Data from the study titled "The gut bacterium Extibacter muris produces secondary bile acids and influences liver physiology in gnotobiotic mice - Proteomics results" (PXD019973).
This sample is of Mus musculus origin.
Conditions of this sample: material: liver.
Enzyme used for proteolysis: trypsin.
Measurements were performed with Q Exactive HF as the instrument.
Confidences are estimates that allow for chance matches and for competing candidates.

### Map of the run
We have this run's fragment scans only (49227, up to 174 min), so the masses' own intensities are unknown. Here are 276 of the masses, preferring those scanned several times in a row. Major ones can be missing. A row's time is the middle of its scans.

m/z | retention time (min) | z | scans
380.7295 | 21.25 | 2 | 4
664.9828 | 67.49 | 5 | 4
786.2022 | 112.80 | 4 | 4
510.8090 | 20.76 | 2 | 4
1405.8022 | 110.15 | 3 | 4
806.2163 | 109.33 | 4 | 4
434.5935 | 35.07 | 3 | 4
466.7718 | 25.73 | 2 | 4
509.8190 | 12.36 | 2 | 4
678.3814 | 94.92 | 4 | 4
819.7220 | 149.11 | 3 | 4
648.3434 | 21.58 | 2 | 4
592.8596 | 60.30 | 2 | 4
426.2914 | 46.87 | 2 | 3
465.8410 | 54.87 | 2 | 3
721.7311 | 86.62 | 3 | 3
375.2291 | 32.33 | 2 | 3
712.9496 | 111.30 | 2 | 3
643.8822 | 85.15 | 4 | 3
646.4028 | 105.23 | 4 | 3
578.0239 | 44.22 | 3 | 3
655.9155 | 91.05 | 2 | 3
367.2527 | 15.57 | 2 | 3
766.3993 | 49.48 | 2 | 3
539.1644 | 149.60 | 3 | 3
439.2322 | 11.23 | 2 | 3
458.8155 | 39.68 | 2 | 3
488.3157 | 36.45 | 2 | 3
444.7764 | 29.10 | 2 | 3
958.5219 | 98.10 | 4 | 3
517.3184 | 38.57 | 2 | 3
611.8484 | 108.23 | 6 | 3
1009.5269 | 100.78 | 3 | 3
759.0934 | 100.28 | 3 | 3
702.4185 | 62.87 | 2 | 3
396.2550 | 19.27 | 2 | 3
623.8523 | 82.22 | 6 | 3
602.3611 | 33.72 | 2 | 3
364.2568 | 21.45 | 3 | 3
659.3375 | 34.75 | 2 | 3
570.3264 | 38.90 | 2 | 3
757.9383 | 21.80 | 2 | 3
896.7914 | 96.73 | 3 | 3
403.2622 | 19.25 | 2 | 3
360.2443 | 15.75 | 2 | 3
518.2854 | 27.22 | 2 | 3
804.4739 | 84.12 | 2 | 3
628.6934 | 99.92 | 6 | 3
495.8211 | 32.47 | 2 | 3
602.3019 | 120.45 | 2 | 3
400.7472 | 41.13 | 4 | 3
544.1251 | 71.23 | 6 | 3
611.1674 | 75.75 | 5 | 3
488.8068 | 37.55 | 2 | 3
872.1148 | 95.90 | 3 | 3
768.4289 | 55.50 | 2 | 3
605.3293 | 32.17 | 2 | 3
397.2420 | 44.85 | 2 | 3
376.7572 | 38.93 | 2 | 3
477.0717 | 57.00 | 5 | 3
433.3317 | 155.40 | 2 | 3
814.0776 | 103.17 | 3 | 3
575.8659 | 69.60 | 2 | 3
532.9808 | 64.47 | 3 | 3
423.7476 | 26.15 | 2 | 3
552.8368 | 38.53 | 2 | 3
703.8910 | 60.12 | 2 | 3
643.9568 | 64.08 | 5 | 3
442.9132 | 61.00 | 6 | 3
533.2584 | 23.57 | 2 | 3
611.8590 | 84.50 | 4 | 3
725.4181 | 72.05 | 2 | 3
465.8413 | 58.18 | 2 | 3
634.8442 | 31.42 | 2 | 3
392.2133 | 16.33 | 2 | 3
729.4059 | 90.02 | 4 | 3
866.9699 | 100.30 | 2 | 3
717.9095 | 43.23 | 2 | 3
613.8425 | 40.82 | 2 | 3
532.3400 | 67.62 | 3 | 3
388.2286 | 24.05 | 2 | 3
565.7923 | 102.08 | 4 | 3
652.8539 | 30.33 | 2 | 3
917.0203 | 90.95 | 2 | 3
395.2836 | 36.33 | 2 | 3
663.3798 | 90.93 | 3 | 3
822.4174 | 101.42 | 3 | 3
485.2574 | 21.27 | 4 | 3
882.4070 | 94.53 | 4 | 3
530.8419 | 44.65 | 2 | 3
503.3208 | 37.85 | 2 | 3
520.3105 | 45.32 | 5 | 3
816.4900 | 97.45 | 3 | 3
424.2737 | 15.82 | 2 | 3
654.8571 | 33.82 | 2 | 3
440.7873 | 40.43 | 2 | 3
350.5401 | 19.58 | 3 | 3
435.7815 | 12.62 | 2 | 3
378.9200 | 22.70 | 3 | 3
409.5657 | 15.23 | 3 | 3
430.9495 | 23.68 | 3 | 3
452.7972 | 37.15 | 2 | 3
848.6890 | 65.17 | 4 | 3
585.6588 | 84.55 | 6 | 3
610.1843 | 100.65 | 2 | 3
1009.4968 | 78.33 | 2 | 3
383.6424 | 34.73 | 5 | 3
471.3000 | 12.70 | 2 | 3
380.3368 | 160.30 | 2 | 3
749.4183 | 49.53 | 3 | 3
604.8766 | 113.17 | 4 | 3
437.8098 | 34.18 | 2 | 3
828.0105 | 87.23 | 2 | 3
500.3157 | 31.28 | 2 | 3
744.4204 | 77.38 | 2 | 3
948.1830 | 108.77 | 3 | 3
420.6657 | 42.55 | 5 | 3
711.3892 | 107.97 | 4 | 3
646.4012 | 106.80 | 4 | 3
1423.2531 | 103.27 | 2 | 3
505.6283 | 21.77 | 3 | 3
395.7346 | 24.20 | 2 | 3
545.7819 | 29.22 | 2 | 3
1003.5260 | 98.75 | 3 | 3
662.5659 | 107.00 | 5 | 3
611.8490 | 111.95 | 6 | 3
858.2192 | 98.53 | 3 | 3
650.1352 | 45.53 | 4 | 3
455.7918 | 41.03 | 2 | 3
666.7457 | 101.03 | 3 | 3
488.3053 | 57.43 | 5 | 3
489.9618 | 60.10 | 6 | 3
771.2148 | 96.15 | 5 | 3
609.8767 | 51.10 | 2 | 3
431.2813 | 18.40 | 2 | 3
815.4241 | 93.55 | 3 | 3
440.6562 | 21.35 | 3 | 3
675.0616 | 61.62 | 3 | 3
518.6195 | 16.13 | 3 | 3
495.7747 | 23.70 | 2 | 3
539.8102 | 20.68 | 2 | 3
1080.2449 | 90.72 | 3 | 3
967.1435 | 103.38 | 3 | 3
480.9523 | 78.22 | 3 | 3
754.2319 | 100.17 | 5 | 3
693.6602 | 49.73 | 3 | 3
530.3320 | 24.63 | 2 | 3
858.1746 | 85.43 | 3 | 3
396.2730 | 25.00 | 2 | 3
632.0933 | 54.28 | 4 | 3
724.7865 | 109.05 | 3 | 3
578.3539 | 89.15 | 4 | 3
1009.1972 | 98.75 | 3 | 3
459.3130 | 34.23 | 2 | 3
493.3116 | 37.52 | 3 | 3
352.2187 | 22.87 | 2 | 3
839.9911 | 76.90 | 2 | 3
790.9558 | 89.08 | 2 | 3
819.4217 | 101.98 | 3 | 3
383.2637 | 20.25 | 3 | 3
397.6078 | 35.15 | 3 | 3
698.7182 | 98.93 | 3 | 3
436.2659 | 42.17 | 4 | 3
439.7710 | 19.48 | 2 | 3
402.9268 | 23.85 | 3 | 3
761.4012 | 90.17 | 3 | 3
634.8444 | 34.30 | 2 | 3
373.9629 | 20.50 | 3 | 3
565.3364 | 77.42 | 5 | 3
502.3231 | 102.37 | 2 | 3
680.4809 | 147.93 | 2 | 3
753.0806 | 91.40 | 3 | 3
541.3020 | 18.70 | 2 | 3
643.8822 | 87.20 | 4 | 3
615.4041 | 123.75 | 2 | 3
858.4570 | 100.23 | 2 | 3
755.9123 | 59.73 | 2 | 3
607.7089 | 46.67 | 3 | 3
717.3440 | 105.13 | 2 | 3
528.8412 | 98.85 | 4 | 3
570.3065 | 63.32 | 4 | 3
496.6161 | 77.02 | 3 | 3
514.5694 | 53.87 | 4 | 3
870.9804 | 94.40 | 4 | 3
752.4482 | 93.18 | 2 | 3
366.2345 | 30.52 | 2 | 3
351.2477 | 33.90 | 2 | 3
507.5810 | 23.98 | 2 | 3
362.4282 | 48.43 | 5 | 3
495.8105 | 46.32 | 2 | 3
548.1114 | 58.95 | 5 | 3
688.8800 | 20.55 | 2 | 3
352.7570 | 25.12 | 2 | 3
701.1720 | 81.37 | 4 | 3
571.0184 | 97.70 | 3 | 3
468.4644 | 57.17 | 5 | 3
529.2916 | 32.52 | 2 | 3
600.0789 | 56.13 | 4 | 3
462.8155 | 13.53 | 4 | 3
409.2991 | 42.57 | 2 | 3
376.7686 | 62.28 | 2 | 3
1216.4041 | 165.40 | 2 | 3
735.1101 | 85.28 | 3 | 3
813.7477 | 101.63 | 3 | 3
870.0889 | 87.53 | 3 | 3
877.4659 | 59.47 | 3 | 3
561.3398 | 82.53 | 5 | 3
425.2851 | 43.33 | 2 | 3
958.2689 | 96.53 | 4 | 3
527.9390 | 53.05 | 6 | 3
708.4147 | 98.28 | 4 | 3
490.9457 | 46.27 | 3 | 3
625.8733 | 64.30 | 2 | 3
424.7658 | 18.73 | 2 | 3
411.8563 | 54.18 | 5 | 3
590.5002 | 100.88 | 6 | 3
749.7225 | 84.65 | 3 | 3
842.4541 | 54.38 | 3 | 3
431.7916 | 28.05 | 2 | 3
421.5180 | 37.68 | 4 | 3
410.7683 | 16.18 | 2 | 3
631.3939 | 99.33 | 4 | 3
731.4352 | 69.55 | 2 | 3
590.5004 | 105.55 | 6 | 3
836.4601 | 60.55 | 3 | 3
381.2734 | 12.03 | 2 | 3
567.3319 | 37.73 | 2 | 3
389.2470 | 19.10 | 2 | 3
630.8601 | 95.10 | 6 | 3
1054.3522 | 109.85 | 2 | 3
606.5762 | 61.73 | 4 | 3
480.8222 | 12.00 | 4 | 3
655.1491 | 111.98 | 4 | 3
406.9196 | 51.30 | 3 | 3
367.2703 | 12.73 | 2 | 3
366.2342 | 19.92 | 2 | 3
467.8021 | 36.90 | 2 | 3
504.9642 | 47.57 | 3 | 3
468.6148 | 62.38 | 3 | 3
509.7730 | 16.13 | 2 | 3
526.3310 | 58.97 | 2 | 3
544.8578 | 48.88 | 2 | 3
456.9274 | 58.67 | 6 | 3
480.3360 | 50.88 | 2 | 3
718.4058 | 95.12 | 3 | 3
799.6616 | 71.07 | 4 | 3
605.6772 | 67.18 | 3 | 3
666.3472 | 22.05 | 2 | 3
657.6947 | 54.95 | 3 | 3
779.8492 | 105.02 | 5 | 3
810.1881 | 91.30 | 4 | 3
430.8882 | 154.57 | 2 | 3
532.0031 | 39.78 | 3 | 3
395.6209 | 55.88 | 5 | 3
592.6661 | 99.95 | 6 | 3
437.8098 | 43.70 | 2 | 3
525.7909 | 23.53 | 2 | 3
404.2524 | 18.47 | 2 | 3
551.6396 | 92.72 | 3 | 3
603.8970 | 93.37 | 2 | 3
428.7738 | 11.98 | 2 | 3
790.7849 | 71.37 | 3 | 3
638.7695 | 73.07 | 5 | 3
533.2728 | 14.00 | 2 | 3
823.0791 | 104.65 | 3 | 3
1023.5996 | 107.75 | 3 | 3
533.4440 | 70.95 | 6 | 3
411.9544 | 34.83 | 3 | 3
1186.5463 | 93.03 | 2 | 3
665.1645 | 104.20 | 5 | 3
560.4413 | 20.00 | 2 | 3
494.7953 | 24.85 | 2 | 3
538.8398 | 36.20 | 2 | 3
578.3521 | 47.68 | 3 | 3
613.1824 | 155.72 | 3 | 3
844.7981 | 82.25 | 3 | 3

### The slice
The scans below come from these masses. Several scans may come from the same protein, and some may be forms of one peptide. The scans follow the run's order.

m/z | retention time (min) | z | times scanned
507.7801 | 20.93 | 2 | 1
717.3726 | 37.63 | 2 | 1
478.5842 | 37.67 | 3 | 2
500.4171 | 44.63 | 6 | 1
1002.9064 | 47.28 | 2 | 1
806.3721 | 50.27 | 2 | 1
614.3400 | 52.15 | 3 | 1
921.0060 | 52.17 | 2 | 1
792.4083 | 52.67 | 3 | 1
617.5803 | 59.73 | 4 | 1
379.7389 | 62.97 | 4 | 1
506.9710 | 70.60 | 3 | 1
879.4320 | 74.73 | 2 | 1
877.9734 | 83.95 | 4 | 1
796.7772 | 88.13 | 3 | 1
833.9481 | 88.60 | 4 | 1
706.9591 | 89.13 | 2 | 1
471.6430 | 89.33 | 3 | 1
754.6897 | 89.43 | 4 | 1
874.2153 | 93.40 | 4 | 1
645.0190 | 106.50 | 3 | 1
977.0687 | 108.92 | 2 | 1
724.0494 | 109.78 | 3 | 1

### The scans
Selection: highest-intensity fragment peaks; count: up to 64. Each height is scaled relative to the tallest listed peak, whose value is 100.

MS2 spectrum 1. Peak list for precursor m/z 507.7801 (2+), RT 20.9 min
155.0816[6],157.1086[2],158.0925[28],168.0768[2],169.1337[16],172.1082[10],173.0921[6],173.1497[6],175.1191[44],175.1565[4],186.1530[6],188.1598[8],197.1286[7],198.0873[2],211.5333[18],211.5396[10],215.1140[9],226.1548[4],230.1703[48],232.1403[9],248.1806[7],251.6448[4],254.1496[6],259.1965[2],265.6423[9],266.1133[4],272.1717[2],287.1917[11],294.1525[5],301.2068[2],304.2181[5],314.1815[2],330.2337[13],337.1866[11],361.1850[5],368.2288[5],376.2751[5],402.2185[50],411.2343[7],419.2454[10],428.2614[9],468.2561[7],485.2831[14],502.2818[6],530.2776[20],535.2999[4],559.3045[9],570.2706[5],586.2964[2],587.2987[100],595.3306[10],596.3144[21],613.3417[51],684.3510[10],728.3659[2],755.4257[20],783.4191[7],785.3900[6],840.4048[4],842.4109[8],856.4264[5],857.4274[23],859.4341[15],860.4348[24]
What each peak is:
175.1191 → y1+
232.1403 → y2+
428.2614 → y4+
485.2831 → y5+
613.3417 → y6+
728.3659 → y7+
287.1917 → b1+
402.2185 → b2+
530.2776 → b3+
587.2987 → b4+
684.3510 → b5+
783.4191 → b6+
157.1086 → y1-H2O+
158.0925 → y1-NH3+
215.1140 → y2-NH3+
314.1815 → y3-NH3+
411.2343 → y4-NH3+
468.2561 → y5-NH3+
596.3144 → y6-NH3+
570.2706 → b4-NH3+
259.1965 → a1+
502.2818 → a3+
559.3045 → a4+
755.4257 → a6+
155.0816 → int GP
169.1337 → int PV-CO
197.1286 → int PV
254.1496 → int GPV
230.1703 → tag ion
Peptide call: (+229.16)-GDQGPVGR
Probability correct: 99%
Next best: none in contention
From: Collagen alpha-2(I) chain (Col1a2, Q01149)

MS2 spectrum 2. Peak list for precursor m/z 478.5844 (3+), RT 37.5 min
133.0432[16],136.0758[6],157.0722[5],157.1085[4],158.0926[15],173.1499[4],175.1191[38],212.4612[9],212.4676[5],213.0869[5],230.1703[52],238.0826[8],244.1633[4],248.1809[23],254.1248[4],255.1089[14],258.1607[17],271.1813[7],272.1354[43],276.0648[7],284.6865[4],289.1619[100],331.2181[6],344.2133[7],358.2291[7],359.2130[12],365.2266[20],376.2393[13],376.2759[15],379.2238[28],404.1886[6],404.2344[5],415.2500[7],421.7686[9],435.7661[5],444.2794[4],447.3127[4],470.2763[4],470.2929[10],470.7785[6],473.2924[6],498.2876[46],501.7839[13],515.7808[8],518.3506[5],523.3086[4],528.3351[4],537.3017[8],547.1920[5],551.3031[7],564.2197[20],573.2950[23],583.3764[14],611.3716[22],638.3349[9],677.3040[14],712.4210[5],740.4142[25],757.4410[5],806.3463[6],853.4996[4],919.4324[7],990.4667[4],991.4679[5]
What each peak is:
175.1191 → y1+
289.1619 → y2+
404.1886 → y3+
564.2197 → y4+
677.3040 → y5+
806.3463 → y6+
919.4324 → y7+
359.2130 → b1+
258.1607 → b2++
757.4410 → b4+
379.2238 → b4++
435.7661 → b5++
515.7808 → b6++
573.2950 → b7++
157.1085 → y1-H2O+
158.0926 → y1-NH3+
272.1354 → y2-NH3+
547.1920 → y4-NH3+
498.2876 → b2-NH3+
611.3716 → b3-NH3+
740.4142 → b4-NH3+
853.4996 → b5-NH3+
331.2181 → a1+
276.0648 → int C(+57.02)D
133.0432 → immonium C(cam)
230.1703 → tag ion
Peptide call: (+229.16)-ERLELC(+57.02)DNR
Probability correct: 99%
Next best: none in contention
From: Cytochrome b-c1 complex subunit 6, mitochondrial (Uqcrh, P99028)

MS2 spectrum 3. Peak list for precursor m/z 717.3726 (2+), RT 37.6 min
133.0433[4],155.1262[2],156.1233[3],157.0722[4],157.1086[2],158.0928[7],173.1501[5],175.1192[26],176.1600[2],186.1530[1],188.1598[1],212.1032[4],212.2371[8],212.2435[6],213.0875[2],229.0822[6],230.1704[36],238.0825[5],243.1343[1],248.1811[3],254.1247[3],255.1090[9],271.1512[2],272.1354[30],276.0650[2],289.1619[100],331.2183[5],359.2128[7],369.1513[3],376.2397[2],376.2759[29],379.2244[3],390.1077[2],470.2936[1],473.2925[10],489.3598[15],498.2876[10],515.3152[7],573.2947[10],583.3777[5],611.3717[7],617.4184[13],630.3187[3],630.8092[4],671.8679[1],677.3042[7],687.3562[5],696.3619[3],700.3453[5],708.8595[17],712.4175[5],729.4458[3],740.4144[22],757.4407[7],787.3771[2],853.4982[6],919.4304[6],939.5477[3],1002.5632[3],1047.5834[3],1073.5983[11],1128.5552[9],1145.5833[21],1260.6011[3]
The same neutral mass as scan 2, at another charge and at about the same time. The peaks in common include that scan's b1+, b4+, b4++, b7++, y1+, y2+, y5+ and y7+.
What each peak is:
175.1192 → y1+
289.1619 → y2+
677.3042 → y5+
919.4304 → y7+
359.2128 → b1+
515.3152 → b2+
757.4407 → b4+
379.2244 → b4++
1145.5833 → b7+
573.2947 → b7++
630.3187 → b8++
157.1086 → y1-H2O+
158.0928 → y1-NH3+
271.1512 → y2-H2O+
272.1354 → y2-NH3+
498.2876 → b2-NH3+
611.3717 → b3-NH3+
740.4144 → b4-NH3+
853.4982 → b5-NH3+
1128.5552 → b7-NH3+
331.2183 → a1+
729.4458 → a4+
708.8595 → prec-NH3++
243.1343 → int LE
276.0650 → int C(+57.02)D
390.1077 → int C(+57.02)DN
133.0433 → immonium C(cam)
230.1704 → tag ion
Peptide call: (+229.16)-ERLELC(+57.02)DNR
Probability correct: 99%
Next best: none in contention
From: Cytochrome b-c1 complex subunit 6, mitochondrial (Uqcrh, P99028)

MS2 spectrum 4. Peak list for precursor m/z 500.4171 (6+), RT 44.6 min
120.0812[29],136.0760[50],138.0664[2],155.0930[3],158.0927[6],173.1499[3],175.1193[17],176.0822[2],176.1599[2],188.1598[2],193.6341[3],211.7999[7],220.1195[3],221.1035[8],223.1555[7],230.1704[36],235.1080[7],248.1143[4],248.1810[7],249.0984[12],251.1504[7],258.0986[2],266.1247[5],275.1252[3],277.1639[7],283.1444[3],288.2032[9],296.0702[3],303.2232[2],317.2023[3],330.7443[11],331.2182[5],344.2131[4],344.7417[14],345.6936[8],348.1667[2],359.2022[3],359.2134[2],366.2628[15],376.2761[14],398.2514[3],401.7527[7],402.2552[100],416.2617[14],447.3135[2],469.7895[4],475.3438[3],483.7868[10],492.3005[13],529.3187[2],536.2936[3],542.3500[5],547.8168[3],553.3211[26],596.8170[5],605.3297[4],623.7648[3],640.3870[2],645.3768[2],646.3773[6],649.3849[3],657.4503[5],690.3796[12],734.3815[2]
What each peak is:
175.1193 → y1+
288.2032 → y2+
416.2617 → y3+
553.3211 → y4+
277.1639 → y4++
690.3796 → y5+
345.6936 → y5++
331.2182 → b1+
344.7417 → b2++
402.2552 → b3++
483.7868 → b4++
547.8168 → b5++
605.3297 → b6++
158.0927 → y1-NH3+
398.2514 → y3-H2O+
536.2936 → y4-NH3+
623.7648 → y10-NH3++
596.8170 → b6-NH3++
734.3815 → b8-NH3++
303.2232 → a1+
223.1555 → int HL-CO
251.1504 → int HL
266.1247 → int QH
275.1252 → int HH
120.0812 → immonium F
136.0760 → immonium Y
230.1704 → tag ion
Peptide call: (+229.16)-TK(+229.16)DYQDFQHLDNDNDHHQLR
Probability correct: 99%
Next best: none in contention
From: Asialoglycoprotein receptor 1 (Asgr1, P34927)

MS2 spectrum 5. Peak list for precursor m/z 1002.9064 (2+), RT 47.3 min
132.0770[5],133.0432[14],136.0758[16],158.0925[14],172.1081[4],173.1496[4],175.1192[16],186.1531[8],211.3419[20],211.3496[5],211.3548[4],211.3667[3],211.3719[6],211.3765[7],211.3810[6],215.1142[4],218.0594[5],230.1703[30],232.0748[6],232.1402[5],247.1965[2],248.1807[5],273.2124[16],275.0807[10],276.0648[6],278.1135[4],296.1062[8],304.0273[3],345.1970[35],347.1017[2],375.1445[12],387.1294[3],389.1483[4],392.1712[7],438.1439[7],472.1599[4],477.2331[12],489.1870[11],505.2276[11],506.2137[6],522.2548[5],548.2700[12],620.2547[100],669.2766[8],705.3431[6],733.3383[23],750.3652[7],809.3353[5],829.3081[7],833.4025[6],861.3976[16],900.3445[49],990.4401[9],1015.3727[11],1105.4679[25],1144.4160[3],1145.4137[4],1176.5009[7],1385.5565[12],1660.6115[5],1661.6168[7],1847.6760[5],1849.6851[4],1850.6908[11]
What each peak is:
175.1192 → y1+
232.1402 → y2+
392.1712 → y3+
506.2137 → y4+
669.2766 → y5+
829.3081 → y6+
900.3445 → y7+
1015.3727 → y8+
1144.4160 → y9+
1385.5565 → y11+
1660.6115 → y13+
345.1970 → b1+
505.2276 → b2+
620.2547 → b3+
733.3383 → b4+
861.3976 → b5+
990.4401 → b6+
1105.4679 → b7+
1176.5009 → b8+
158.0925 → y1-NH3+
215.1142 → y2-NH3+
375.1445 → y3-NH3+
489.1870 → y4-NH3+
477.2331 → a2+
705.3431 → a4+
833.4025 → a5+
218.0594 → int C(+57.02)G
232.0748 → int AC(+57.02)
275.0807 → int NC(+57.02)
276.0648 → int C(+57.02)D
278.1135 → int YN
347.1017 → int DAC(+57.02)
389.1483 → int C(+57.02)DL
438.1439 → int C(+57.02)YN
133.0432 → immonium C(cam)
136.0758 → immonium Y
230.1703 → tag ion
1145.4137 → y9+ isotope
1661.6168 → y13+ isotope
Peptide call: (+229.16)-DC(+57.02)DLQEDAC(+57.02)YNC(+57.02)GR
Probability correct: 99%
Next best: none in contention
From: Isoform 2 of CCHC-type zinc finger nucleic acid binding protein (Cnbp, P53996-2) (or a close relative)

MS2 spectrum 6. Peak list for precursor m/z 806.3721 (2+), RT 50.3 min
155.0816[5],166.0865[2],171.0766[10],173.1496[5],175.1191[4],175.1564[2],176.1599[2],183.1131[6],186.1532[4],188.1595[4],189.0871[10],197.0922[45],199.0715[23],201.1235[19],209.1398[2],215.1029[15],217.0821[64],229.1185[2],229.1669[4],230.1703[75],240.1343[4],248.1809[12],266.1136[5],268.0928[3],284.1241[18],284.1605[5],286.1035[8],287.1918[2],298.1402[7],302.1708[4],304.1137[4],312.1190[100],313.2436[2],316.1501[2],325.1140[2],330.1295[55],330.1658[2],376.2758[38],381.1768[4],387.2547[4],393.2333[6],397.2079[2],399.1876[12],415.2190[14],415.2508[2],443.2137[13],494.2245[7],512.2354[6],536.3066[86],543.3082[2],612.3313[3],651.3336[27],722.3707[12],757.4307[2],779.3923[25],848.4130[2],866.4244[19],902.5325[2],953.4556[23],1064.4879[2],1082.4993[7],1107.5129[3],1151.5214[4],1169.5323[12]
What each peak is:
376.2758 → y1+
536.3066 → y2+
651.3336 → y3+
722.3707 → y4+
779.3923 → y5+
866.4244 → y6+
953.4556 → y7+
1082.4993 → y8+
1169.5323 → y9+
215.1029 → b2+
330.1295 → b3+
443.2137 → b4+
848.4130 → y6-H2O+
1064.4879 → y8-H2O+
1151.5214 → y9-H2O+
197.0922 → b2-H2O+
312.1190 → b3-H2O+
512.2354 → b5-H2O+
415.2190 → a4+
183.1131 → int IS-H2O
189.0871 → int TD-CO
199.0715 → int TD-H2O
201.1235 → int IS
217.0821 → int TD
229.1185 → int DI
286.1035 → int SES-H2O
298.1402 → int DIS-H2O
304.1137 → int SES
316.1501 → int DIS
330.1658 → int TDI
230.1703 → tag ion
Peptide call: (+42.01)-ATDISESSGADC(+57.02)K(+229.16)
Probability correct: 99%
Next best: none in contention
From: Density-regulated protein (Denr, Q9CQJ6)

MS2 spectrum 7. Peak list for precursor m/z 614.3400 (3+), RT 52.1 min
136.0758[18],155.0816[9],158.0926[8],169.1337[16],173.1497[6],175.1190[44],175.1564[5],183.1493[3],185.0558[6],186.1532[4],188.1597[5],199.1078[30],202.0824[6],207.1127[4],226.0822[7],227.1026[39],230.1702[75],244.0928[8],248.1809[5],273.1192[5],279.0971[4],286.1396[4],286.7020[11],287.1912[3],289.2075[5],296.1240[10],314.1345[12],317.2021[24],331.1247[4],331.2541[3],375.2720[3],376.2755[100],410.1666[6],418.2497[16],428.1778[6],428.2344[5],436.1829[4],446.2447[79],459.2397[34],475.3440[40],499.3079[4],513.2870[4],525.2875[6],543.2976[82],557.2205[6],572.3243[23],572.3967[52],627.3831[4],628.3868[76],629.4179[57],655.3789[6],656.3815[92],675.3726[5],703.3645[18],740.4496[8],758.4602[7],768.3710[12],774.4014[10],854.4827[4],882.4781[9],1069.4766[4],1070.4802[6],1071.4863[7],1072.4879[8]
What each peak is:
376.2755 → y1+
475.3440 → y2+
572.3967 → y3+
286.7020 → y3++
629.4179 → y4+
758.4602 → y5+
317.2021 → b1+
446.2447 → b2+
543.2976 → b3+
656.3815 → b4+
882.4781 → b6+
740.4496 → y5-H2O+
428.2344 → b2-H2O+
525.2875 → b3-H2O+
289.2075 → a1+
418.2497 → a2+
628.3868 → a4+
854.4827 → a6+
155.0816 → int GP
199.1078 → int EP-CO
202.0824 → int SN
226.0822 → int NE-H2O
227.1026 → int EP
244.0928 → int NE
296.1240 → int PES-H2O
314.1345 → int PES
331.1247 → int ESN
428.1778 → int PESN
557.2205 → int PESNE
230.1702 → tag ion
Peptide call: (+229.16)-SEPIPESNEGPVK(+229.16)
Probability correct: 99%
Next best: none in contention
From: Protein disulfide-isomerase A3 (Pdia3, P27773)
Likely co-fragmented peptide: (+229.16)-GGDLMAYDR, 2+, precursor 613.81. Ions: y1+ 175.1190, b3+ 459.2397, b4+ 572.3243, b5+ 703.3645, y6+ 768.3710, b6+ 774.4014

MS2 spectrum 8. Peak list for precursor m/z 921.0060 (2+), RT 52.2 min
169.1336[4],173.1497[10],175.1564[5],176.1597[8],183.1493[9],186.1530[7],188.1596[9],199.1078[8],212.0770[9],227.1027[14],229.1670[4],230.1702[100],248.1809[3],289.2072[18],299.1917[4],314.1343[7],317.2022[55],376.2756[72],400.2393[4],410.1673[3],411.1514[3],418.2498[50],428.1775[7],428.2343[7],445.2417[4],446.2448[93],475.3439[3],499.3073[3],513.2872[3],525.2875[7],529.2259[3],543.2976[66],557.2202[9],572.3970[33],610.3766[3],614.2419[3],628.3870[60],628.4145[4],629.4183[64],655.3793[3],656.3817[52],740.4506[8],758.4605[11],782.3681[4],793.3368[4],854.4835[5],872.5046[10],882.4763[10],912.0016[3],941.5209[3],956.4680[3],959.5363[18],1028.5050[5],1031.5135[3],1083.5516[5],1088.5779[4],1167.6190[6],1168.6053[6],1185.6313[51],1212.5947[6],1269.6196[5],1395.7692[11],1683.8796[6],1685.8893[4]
The same neutral mass as scan 7, at another charge and at about the same time. Recurring here: scan 7's b3+, b4+, b6+, y1+, y2+, y3+, y4+ and y5+.
What each peak is:
376.2756 → y1+
475.3439 → y2+
572.3970 → y3+
629.4183 → y4+
758.4605 → y5+
872.5046 → y6+
959.5363 → y7+
1088.5779 → y8+
1185.6313 → y9+
1395.7692 → y11+
317.2022 → b1+
446.2448 → b2+
543.2976 → b3+
656.3817 → b4+
882.4763 → b6+
1083.5516 → b8+
1212.5947 → b9+
1269.6196 → b10+
740.4506 → y5-H2O+
941.5209 → y7-H2O+
1167.6190 → y9-H2O+
1168.6053 → y9-NH3+
428.2343 → b2-H2O+
525.2875 → b3-H2O+
289.2072 → a1+
418.2498 → a2+
628.3870 → a4+
854.4835 → a6+
912.0016 → prec-H2O++
199.1078 → int EP-CO
227.1027 → int EP
314.1343 → int PES
428.1775 → int PESN
557.2202 → int PESNE
614.2419 → int PESNEG
230.1702 → tag ion
Peptide call: (+229.16)-SEPIPESNEGPVK(+229.16)
Probability correct: 99%
Next best: none in contention
From: Protein disulfide-isomerase A3 (Pdia3, P27773)

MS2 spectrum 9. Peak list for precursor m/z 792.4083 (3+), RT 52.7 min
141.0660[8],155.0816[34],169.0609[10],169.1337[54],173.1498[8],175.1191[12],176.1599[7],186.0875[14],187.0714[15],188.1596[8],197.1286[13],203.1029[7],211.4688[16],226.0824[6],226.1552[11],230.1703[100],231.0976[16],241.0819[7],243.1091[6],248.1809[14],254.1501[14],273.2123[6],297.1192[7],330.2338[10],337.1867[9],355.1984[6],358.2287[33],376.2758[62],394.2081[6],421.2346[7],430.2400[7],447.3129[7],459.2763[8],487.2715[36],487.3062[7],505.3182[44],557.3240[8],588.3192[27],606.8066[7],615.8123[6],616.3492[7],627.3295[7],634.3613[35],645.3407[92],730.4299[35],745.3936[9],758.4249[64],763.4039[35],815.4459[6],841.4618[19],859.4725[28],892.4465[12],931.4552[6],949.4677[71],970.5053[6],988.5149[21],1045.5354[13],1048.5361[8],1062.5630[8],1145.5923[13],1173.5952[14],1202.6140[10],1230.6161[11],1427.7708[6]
What each peak is:
376.2758 → y1+
505.3182 → y2+
634.3613 → y3+
763.4039 → y4+
892.4465 → y5+
949.4677 → y6+
1048.5361 → y7+
1145.5923 → y8+
1202.6140 → y9+
358.2287 → b1+
487.2715 → b2+
588.3192 → b3+
645.3407 → b4+
758.4249 → b5+
859.4725 → b6+
988.5149 → b7+
1045.5354 → b8+
1173.5952 → b9+
1230.6161 → b10+
487.3062 → y2-H2O+
616.3492 → y3-H2O+
745.3936 → y4-H2O+
931.4552 → y6-H2O+
627.3295 → b4-H2O+
841.4618 → b6-H2O+
970.5053 → b7-H2O+
330.2338 → a1+
459.2763 → a2+
730.4299 → a5+
155.0816 → int GP
169.0609 → int EG-H2O
169.1337 → int PV-CO
186.0875 → int GQ
187.0714 → int EG
197.1286 → int PV
203.1029 → int ET-CO
231.0976 → int ET
243.1091 → int GQG
254.1501 → int GPV
230.1703 → tag ion
Peptide call: (+229.16)-QETGITEGQGPVGEEEEK(+229.16)
Probability correct: 90%
Next best: none in contention
From: Density-regulated protein (Denr, Q9CQJ6)

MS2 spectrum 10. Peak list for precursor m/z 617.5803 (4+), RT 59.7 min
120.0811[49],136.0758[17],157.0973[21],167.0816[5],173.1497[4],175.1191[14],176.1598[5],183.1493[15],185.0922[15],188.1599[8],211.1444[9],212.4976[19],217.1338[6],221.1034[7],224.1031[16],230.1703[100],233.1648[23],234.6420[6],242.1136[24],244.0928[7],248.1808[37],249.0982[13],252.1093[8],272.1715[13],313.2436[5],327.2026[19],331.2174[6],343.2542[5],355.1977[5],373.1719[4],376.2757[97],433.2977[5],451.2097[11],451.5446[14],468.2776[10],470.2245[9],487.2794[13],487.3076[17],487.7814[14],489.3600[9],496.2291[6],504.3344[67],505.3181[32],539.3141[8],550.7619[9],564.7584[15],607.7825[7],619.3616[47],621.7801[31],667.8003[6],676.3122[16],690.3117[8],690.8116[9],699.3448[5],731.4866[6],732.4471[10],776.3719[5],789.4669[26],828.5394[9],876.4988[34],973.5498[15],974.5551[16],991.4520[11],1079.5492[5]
What each peak is:
376.2757 → y1+
505.3181 → y2+
731.4866 → y4+
828.5394 → y5+
331.2174 → b1+
468.2776 → b2+
234.6420 → b2++
539.3141 → b3+
699.3448 → b4+
991.4520 → b6+
496.2291 → b6++
564.7584 → b7++
621.7801 → b8++
690.3117 → b9++
487.3076 → y2-H2O+
120.0811 → immonium F
136.0758 → immonium Y
230.1703 → tag ion
690.8116 → b9++ isotope
Peptide call: (+229.16)-THAC(+57.02)YEHNHIFPLLEK(+229.16)
Probability correct: 99%
Next best: none in contention
From: Phenylalanine-4-hydroxylase (Pah, P16331)

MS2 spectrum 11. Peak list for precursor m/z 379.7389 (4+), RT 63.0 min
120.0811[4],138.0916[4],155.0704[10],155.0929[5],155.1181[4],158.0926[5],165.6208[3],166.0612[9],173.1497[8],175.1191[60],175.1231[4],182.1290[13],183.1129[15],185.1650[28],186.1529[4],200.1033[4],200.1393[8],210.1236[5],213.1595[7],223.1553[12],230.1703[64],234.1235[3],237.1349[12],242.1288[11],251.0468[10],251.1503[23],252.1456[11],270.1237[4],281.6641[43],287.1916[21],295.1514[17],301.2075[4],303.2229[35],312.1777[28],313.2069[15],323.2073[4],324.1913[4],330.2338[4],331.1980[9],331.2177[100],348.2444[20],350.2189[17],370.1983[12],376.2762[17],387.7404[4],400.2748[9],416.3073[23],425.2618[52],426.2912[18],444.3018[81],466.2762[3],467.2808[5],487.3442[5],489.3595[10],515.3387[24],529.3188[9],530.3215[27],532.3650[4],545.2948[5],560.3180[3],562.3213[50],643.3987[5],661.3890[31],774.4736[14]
What each peak is:
175.1191 → y1+
312.1777 → y2+
425.2618 → y3+
562.3213 → y4+
281.6641 → y4++
661.3890 → y5+
331.1980 → y5++
774.4736 → y6+
387.7404 → y6++
331.2177 → b1+
444.3018 → b2+
515.3387 → b3+
643.3987 → b4+
158.0926 → y1-NH3+
295.1514 → y2-NH3+
545.2948 → y4-NH3+
426.2912 → b2-H2O+
303.2229 → a1+
416.3073 → a2+
487.3442 → a3+
185.1650 → int VL-CO
200.1033 → int AQ
213.1595 → int VL
223.1553 → int HL-CO
237.1349 → int VH
251.1503 → int HL
350.2189 → int LVH
230.1703 → tag ion
Peptide call: (+229.16)-TIAQVLVHLHR
Probability correct: 99%
Next best: none in contention
From: Gamma-soluble NSF attachment protein (Napg, Q9CWZ7)

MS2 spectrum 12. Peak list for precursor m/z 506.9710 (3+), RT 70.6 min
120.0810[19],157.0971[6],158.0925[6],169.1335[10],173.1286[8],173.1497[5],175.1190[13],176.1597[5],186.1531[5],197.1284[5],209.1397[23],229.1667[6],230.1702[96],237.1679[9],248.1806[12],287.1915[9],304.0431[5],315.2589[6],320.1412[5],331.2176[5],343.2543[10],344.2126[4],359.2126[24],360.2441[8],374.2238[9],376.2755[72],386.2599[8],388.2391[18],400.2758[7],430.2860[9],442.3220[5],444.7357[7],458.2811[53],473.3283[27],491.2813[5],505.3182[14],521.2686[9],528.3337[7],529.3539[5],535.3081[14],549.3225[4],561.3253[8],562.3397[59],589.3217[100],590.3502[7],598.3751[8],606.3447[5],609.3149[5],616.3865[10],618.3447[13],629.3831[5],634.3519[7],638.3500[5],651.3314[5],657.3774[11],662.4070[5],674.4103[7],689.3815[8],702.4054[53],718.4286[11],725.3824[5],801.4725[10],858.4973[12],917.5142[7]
What each peak is:
376.2755 → y1+
505.3182 → y2+
562.3397 → y3+
718.4286 → y5+
359.2126 → b1+
458.2811 → b2+
589.3217 → b3+
702.4054 → b4+
801.4725 → b5+
858.4973 → b6+
331.2176 → a1+
430.2860 → a2+
561.3253 → a3+
674.4103 → a4+
157.0971 → int VG
230.1702 → tag ion
Peptide call: (+229.16)-EVMIVGVGEK(+229.16)
Probability correct: 99%
Next best: none in contention
From: ATP synthase F(1) complex subunit gamma, mitochondrial (Atp5f1c, Q91VR2)

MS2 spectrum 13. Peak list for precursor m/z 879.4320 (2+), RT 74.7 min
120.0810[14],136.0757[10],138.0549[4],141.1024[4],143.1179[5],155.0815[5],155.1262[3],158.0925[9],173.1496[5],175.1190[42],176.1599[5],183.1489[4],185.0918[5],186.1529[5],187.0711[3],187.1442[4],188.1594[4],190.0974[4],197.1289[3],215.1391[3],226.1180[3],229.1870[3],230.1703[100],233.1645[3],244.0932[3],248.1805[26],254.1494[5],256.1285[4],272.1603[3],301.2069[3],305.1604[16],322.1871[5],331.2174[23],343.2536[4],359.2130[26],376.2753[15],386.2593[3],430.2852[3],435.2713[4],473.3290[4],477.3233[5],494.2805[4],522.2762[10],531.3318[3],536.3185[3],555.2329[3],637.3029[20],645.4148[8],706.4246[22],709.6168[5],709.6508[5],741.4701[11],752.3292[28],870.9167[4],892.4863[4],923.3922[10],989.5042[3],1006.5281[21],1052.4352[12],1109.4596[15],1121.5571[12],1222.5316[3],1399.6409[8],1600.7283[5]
What each peak is:
175.1190 → y1+
322.1871 → y2+
435.2713 → y3+
536.3185 → y4+
706.4246 → y6+
892.4863 → y8+
1006.5281 → y9+
1121.5571 → y10+
1399.6409 → y12+
359.2130 → b1+
522.2762 → b2+
637.3029 → b3+
752.3292 → b4+
923.3922 → b6+
1052.4352 → b7+
1109.4596 → b8+
1222.5316 → b9+
158.0925 → y1-NH3+
305.1604 → y2-NH3+
989.5042 → y9-NH3+
331.2174 → a1+
494.2805 → a2+
870.9167 → prec-NH3++
187.0711 → int GE
187.1442 → int IT-CO
197.1289 → int IT-H2O
215.1391 → int IT
244.0932 → int GEG
254.1494 → int GIT-H2O
272.1603 → int GIT
120.0810 → immonium F
136.0757 → immonium Y
230.1703 → tag ion
Peptide call: (+229.16)-EYDDNGEGITIFR
Probability correct: 99%
Next best: none in contention
From: Protein disulfide-isomerase A3 (Pdia3, P27773)

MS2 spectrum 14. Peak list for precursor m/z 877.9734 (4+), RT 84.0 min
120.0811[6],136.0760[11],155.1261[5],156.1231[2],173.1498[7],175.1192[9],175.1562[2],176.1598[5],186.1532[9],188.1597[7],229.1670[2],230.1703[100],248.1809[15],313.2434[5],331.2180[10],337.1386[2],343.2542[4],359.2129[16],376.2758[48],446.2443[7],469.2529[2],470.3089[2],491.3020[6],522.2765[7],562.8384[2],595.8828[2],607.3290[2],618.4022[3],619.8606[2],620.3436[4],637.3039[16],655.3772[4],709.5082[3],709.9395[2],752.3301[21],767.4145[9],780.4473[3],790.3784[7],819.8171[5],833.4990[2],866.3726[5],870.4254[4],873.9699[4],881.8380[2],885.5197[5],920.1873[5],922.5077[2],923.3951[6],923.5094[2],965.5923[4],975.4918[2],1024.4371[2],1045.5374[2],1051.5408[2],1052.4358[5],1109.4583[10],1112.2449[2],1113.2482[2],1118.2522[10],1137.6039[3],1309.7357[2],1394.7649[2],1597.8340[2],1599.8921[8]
Against scan 13, the neutral mass is about 1751.02 Da heavier. Shared peaks include that scan's b1+, b2+, b3+, b4+, b6+, b7+ and b8+.
What each peak is:
376.2758 → y1+
491.3020 → y2+
620.3436 → y3+
767.4145 → y4+
562.8384 → y5++
619.8606 → y6++
655.3772 → y7++
780.4473 → y9++
885.5197 → y11++
819.8171 → y17+++
881.8380 → y19+++
359.2129 → b1+
522.2765 → b2+
637.3039 → b3+
752.3301 → b4+
866.3726 → b5+
923.3951 → b6+
1052.4358 → b7+
1109.4583 → b8+
870.4254 → b13++
975.4918 → b15++
331.2180 → a1+
1024.4371 → a7+
120.0811 → immonium F
136.0760 → immonium Y
230.1703 → tag ion
Peptide call: (+229.16)-EYDDNGEGITIFRPLHLANK(+229.16)FEDK(+229.16)
Probability correct: 99%
Next best: none in contention
From: Protein disulfide-isomerase A3 (Pdia3, P27773)

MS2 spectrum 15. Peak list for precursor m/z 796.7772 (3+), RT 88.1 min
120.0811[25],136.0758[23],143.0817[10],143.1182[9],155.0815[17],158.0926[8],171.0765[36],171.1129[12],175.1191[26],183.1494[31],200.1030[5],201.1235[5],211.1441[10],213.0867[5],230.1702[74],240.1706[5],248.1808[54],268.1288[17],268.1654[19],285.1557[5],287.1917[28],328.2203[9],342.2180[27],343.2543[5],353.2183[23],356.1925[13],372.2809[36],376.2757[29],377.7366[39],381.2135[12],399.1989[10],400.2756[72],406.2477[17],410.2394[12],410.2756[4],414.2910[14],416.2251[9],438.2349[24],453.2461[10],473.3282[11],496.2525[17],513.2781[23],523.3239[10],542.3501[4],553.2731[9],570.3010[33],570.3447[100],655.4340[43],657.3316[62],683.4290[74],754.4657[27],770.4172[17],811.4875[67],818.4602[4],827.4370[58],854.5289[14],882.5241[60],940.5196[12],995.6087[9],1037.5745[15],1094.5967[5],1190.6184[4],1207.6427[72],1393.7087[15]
What each peak is:
175.1191 → y1+
416.2251 → y4+
513.2781 → y5+
570.3010 → y6+
657.3316 → y7+
770.4172 → y8+
827.4370 → y9+
940.5196 → y10+
1037.5745 → y11+
1094.5967 → y12+
1207.6427 → y13+
1393.7087 → y15+
287.1917 → b1+
400.2756 → b2+
570.3447 → b4+
683.4290 → b5+
754.4657 → b6+
811.4875 → b7+
882.5241 → b8+
995.6087 → b9+
158.0926 → y1-NH3+
399.1989 → y4-NH3+
200.1030 → y4-NH3++
496.2525 → y5-NH3+
553.2731 → y6-NH3+
1190.6184 → y13-NH3+
372.2809 → a2+
542.3501 → a4+
655.4340 → a5+
854.5289 → a8+
143.0817 → int P(+15.99)G-CO
143.1182 → int GI-CO
155.0815 → int GP
171.0765 → int P(+15.99)G
171.1129 → int GI
183.1494 → int PL-CO
201.1235 → int IS
211.1441 → int PL
268.1288 → int P(+15.99)GP
268.1654 → int GPL
381.2135 → int P(+15.99)GPL
438.2349 → int P(+15.99)GPLG
230.1702 → tag ion
Peptide call: (+229.16)-GLP(+15.99)GIAGALGEP(+15.99)GPLGISGPP(+15.99)GAR
Probability correct: 75%
Next best: none in contention
From: Collagen alpha-2(I) chain (Col1a2, Q01149), if the peptide is right

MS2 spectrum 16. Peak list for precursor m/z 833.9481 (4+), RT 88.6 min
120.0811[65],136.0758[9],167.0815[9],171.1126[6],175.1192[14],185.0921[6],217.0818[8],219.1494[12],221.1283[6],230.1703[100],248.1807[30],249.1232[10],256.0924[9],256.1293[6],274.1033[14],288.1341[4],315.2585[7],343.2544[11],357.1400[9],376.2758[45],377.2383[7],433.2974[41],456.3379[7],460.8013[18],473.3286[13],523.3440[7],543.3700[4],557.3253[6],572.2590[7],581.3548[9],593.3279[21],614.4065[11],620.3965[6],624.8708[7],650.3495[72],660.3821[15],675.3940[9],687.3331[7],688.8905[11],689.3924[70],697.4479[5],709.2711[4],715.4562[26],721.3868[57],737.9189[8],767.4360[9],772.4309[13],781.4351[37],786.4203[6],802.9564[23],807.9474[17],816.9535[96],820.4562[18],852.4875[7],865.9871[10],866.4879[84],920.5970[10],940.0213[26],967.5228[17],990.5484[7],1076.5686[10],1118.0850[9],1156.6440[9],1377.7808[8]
What each peak is:
376.2758 → y1+
433.2974 → y2+
593.3279 → y3+
650.3495 → y4+
721.3868 → y5+
820.4562 → y6+
967.5228 → y7+
377.2383 → b1+
920.5970 → b4+
460.8013 → b4++
581.3548 → b7++
624.8708 → b8++
1377.7808 → b9+
689.3924 → b9++
737.9189 → b10++
781.4351 → b11++
816.9535 → b12++
866.4879 → b13++
940.0213 → b14++
990.5484 → b15++
1076.5686 → b17++
772.4309 → b11-H2O++
807.9474 → b12-H2O++
1118.0850 → b18-H2O++
167.0815 → int PS-H2O
171.1126 → int AV
185.0921 → int PS
217.0818 → int SE
221.1283 → int FT-CO
249.1232 → int FT
256.0924 → int TGD-H2O
256.1293 → int PSA
274.1033 → int TGD
120.0811 → immonium F
230.1703 → tag ion
Peptide call: (+229.16)-FVSK(+229.16)PGSSEPSAVFTGDTLFVAGC(+57.02)GK(+229.16)
Probability correct: 99%
Next best: none in contention
From: Hydroxyacylglutathione hydrolase, mitochondrial (Hagh, Q99KB8)

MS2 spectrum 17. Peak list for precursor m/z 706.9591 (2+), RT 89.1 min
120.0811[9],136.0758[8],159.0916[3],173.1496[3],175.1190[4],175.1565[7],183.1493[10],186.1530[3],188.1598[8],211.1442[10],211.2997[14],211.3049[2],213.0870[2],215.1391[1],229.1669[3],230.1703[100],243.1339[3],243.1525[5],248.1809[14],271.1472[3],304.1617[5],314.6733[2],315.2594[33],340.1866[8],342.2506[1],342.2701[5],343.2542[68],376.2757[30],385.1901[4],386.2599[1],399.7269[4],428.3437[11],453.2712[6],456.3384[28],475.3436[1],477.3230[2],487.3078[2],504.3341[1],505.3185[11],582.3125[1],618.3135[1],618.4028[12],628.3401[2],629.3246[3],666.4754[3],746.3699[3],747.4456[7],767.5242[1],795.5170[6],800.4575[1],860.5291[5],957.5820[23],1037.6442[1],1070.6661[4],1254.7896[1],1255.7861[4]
What each peak is:
376.2757 → y1+
505.3185 → y2+
618.4028 → y3+
747.4456 → y4+
860.5291 → y5+
957.5820 → y6+
1070.6661 → y7+
343.2542 → b1+
456.3384 → b2+
666.4754 → b4+
795.5170 → b5+
1037.6442 → b7+
487.3078 → y2-H2O+
315.2594 → a1+
428.3437 → a2+
767.5242 → a5+
183.1493 → int LP-CO
211.1442 → int LP
215.1391 → int LE-CO
243.1339 → int LE
340.1866 → int PLE
453.2712 → int LPLE
582.3125 → int PLELE
230.1703 → tag ion
Peptide call: (+229.16)-LLPLELEK(+229.16)
Probability correct: 99%
Next best: none in contention
From: Phenylalanine-4-hydroxylase (Pah, P16331)

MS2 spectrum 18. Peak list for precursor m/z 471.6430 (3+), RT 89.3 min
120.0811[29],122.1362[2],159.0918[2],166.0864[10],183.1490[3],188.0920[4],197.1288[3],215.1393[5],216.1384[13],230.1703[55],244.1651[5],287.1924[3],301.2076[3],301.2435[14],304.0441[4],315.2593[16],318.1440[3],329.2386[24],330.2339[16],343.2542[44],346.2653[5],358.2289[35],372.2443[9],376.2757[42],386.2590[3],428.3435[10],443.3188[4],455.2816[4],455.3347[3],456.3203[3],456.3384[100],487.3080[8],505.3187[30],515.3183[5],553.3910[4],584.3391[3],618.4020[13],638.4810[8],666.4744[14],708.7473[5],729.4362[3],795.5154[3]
The same neutral mass as scan 17, in a different charge state and at about the same time. The peaks in common include that scan's b1+, b2+, b4+, b5+, y1+, y2+ and y3+.
What each peak is:
376.2757 → y1+
505.3187 → y2+
618.4020 → y3+
343.2542 → b1+
456.3384 → b2+
553.3910 → b3+
666.4744 → b4+
795.5154 → b5+
487.3080 → y2-H2O+
729.4362 → y4-H2O+
315.2593 → a1+
428.3435 → a2+
638.4810 → a4+
230.1703 → tag ion
Peptide call: (+229.16)-LLPLELEK(+229.16)
Probability correct: 99%
Next best: none in contention
From: Phenylalanine-4-hydroxylase (Pah, P16331)

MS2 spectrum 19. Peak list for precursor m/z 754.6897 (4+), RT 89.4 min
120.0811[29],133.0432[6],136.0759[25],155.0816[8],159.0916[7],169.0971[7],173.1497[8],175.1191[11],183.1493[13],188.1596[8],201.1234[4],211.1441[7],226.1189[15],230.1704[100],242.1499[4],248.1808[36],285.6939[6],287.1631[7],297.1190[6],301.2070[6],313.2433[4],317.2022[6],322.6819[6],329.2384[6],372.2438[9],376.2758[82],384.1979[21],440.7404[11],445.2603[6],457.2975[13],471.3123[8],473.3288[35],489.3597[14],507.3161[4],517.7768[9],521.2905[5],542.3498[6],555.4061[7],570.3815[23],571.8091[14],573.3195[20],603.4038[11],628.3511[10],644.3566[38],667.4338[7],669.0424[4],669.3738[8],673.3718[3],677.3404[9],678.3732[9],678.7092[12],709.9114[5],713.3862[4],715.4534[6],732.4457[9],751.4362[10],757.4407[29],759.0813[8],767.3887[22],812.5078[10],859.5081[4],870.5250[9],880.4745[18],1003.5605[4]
What each peak is:
376.2758 → y1+
489.3597 → y2+
603.4038 → y3+
732.4457 → y4+
859.5081 → y11++
317.2022 → b1+
445.2603 → b2+
573.3195 → b3+
644.3566 → b4+
757.4407 → b5+
870.5250 → b6+
673.3718 → int AEK(+229.16)D
230.1704 → tag ion
Peptide call: (+229.16)-SQQALLQ(+0.98)GQLAEK(+229.16)DSLIENLK(+229.16) isolated at M+1
Probability correct: 35%
Next best: (+229.16)-SQQALLQGQ(+0.98)LAEK(+229.16)DSLIENLK(+229.16) isolated at M+1, probability 35%; (+229.16)-SQQALLQGQLAEK(+229.16)DSLIENLK(+229.16) isolated at M+2, probability 15%
From: General vesicular transport factor p115 (Uso1, Q9Z1Z0)

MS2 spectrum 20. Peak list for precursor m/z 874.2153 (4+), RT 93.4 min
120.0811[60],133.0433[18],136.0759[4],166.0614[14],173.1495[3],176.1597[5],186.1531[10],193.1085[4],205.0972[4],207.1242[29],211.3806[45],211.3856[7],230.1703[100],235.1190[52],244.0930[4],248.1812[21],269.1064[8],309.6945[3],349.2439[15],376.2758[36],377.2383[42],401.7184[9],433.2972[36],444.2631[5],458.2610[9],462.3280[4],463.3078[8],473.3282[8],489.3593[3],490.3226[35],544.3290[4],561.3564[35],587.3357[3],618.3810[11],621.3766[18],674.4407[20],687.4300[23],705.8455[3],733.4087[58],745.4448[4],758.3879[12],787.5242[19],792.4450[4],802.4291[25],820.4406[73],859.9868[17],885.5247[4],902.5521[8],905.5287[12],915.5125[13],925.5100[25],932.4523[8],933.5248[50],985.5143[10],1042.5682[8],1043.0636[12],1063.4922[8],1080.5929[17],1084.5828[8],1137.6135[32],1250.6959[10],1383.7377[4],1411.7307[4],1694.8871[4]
What each peak is:
376.2758 → y1+
433.2972 → y2+
561.3564 → y3+
674.4407 → y4+
787.5242 → y5+
902.5521 → y6+
687.4300 → y8++
859.9868 → y11++
925.5100 → y12++
1042.5682 → y14++
377.2383 → b1+
490.3226 → b2+
618.3810 → b3+
733.4087 → b4+
820.4406 → b5+
933.5248 → b6+
1080.5929 → b7+
1137.6135 → b8+
1250.6959 → b9+
544.3290 → y3-NH3+
885.5247 → y6-NH3+
802.4291 → b5-H2O+
915.5125 → b6-H2O+
349.2439 → a1+
462.3280 → a2+
792.4450 → a5+
905.5287 → a6+
205.0972 → int FG
207.1242 → int PH-CO
235.1190 → int PH
244.0930 → int QD
269.1064 → int HM
587.3357 → int DNK(+229.16)
120.0811 → immonium F
133.0433 → immonium C(cam)
230.1703 → tag ion
1043.0636 → y14++ isotope
Peptide call: (+229.16)-FIQDSIFGLC(+57.02)PHMTEDNK(+229.16)DLIQGK(+229.16)
Probability correct: 99%
Next best: none in contention
From: Protein disulfide-isomerase A3 (Pdia3, P27773)

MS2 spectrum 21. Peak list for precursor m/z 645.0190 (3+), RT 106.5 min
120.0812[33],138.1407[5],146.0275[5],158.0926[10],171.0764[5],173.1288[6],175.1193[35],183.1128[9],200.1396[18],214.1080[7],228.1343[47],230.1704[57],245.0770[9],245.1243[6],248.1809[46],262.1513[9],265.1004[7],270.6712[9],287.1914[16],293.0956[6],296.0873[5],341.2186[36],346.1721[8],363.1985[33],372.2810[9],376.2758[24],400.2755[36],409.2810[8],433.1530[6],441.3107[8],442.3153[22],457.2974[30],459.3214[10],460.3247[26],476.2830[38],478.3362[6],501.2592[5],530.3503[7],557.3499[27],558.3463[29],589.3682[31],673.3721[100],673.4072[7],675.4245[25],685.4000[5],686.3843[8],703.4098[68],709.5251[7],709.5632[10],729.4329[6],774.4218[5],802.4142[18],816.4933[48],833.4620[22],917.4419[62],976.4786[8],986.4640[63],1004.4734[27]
What each peak is:
175.1193 → y1+
262.1513 → y2+
363.1985 → y3+
476.2830 → y4+
589.3682 → y5+
703.4098 → y6+
816.4933 → y7+
287.1914 → b1+
400.2755 → b2+
457.2974 → b3+
558.3463 → b4+
673.3721 → b5+
802.4142 → b6+
917.4419 → b7+
1004.4734 → b8+
158.0926 → y1-NH3+
245.1243 → y2-NH3+
346.1721 → y3-NH3+
685.4000 → y6-H2O+
686.3843 → y6-NH3+
986.4640 → b8-H2O+
372.2810 → a2+
530.3503 → a4+
774.4218 → a6+
976.4786 → a8+
200.1396 → int LN-CO
228.1343 → int LN
245.0770 → int DE
341.2186 → int ILN
230.1704 → tag ion
Peptide call: (+229.16)-GLGTDEDSILNLLTSR
Probability correct: 99%
Next best: none in contention
From: Annexin A5 (Anxa5, P48036)

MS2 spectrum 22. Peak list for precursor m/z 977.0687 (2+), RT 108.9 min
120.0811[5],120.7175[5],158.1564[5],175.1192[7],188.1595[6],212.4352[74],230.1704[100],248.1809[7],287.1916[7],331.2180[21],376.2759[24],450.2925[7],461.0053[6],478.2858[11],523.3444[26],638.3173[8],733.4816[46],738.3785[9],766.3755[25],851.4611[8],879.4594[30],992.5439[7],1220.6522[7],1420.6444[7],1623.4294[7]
What each peak is:
376.2759 → y1+
523.3444 → y2+
733.4816 → y4+
331.2180 → b1+
478.2858 → b2+
638.3173 → b3+
766.3755 → b4+
879.4594 → b5+
992.5439 → b6+
1220.6522 → b8+
450.2925 → a2+
738.3785 → a4+
851.4611 → a5+
120.0811 → immonium F
230.1704 → tag ion
Peptide call: (+229.16)-TFC(+57.02)QLILDPIFK(+229.16)
Probability correct: 99%
Next best: none in contention
From: Elongation factor 2 (Eef2, P58252)

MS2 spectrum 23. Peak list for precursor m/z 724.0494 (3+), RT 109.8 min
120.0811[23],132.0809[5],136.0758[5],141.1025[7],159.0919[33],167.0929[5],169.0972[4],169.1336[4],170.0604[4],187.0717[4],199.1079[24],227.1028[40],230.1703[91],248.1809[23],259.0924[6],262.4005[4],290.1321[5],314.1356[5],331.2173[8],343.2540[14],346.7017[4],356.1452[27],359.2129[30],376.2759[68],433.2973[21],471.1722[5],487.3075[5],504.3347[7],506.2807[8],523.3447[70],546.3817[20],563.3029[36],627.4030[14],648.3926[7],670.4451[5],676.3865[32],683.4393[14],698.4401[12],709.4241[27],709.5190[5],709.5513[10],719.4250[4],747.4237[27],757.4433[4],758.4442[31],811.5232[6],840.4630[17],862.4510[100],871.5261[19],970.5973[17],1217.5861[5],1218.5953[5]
What each peak is:
376.2759 → y1+
523.3447 → y2+
709.4241 → y3+
840.4630 → y4+
359.2129 → b1+
506.2807 → b2+
563.3029 → b3+
676.3865 → b4+
747.4237 → b5+
862.4510 → b6+
1217.5861 → b9+
346.7017 → y3-NH3++
331.2173 → a1+
648.3926 → a4+
719.4250 → a5+
187.0717 → int AD
199.1079 → int PE-CO
227.1028 → int PE
259.0924 → int EE
356.1452 → int PEE
471.1722 → int DPEE
120.0811 → immonium F
159.0919 → immonium W
230.1703 → tag ion
1218.5953 → b9+ isotope
Peptide call: (+229.16)-EFGIADPEEIMWFK(+229.16)
Probability correct: 99%
Next best: none in contention
From: Peroxisomal acyl-coenzyme A oxidase 1 (Acox1, Q9R0H0)
Likely co-fragmented peptide: (+229.16)-LLGNMIVIVLGHHLGK(+229.16), 3+, precursor 724.79. Ions: y2+ 433.2973, y3+ 546.3817, b4+ 627.4030, y4+ 683.4393, b5+ 758.4442, b6+ 871.5261, b7+ 970.5973

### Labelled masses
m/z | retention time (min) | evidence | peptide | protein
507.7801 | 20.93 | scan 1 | (+229.16)-GDQGPVGR | Col1a2
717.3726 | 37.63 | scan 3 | (+229.16)-ERLELC(+57.02)DNR | Uqcrh
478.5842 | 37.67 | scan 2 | (+229.16)-ERLELC(+57.02)DNR | Uqcrh
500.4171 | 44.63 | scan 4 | (+229.16)-TK(+229.16)DYQDFQHLDNDNDHHQLR | Asgr1
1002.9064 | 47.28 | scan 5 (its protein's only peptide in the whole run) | (+229.16)-DC(+57.02)DLQEDAC(+57.02)YNC(+57.02)GR | Cnbp (or a close relative) (rests on one peptide)
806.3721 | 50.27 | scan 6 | (+42.01)-ATDISESSGADC(+57.02)K(+229.16) | Denr
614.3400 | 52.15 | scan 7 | (+229.16)-SEPIPESNEGPVK(+229.16) | Pdia3
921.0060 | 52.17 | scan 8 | (+229.16)-SEPIPESNEGPVK(+229.16) | Pdia3
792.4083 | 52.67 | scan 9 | (+229.16)-QETGITEGQGPVGEEEEK(+229.16) | Denr
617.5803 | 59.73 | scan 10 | (+229.16)-THAC(+57.02)YEHNHIFPLLEK(+229.16) | Pah
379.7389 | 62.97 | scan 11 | (+229.16)-TIAQVLVHLHR | Napg
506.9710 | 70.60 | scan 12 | (+229.16)-EVMIVGVGEK(+229.16) | Atp5f1c
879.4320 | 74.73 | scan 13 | (+229.16)-EYDDNGEGITIFR | Pdia3
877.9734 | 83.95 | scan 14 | (+229.16)-EYDDNGEGITIFRPLHLANK(+229.16)FEDK(+229.16) | Pdia3
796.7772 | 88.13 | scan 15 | (+229.16)-GLP(+15.99)GIAGALGEP(+15.99)GPLGISGPP(+15.99)GAR (uncertain) | Col1a2, if the peptide is right
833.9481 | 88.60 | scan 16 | (+229.16)-FVSK(+229.16)PGSSEPSAVFTGDTLFVAGC(+57.02)GK(+229.16) | Hagh
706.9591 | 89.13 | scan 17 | (+229.16)-LLPLELEK(+229.16) | Pah
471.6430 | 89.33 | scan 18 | (+229.16)-LLPLELEK(+229.16) | Pah
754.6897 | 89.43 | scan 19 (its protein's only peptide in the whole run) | (+229.16)-SQQALLQ(+0.98)GQLAEK(+229.16)DSLIENLK(+229.16) isolated at M+1 (uncertain) | Uso1 (rests on one peptide)
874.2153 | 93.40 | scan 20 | (+229.16)-FIQDSIFGLC(+57.02)PHMTEDNK(+229.16)DLIQGK(+229.16) | Pdia3
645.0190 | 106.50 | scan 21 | (+229.16)-GLGTDEDSILNLLTSR | Anxa5
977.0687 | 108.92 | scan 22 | (+229.16)-TFC(+57.02)QLILDPIFK(+229.16) | Eef2
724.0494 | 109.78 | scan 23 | (+229.16)-EFGIADPEEIMWFK(+229.16) | Acox1

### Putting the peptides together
- Scans 6 and 9: 2 peptides of Density-regulated protein (Denr, Q9CQJ6). These scans cover residues 2-14 and 76-93 of its 198 residues.
- Scans 7, 8, 13, 14 and 20: 4 peptides of Protein disulfide-isomerase A3 (Pdia3, P27773). These scans cover residues 195-218, 235-258 and 367-379 of its 505 residues.
- Scans 10, 17 and 18: 2 peptides of Phenylalanine-4-hydroxylase (Pah, P16331). These scans cover residues 200-215 and 364-371 of its 453 residues.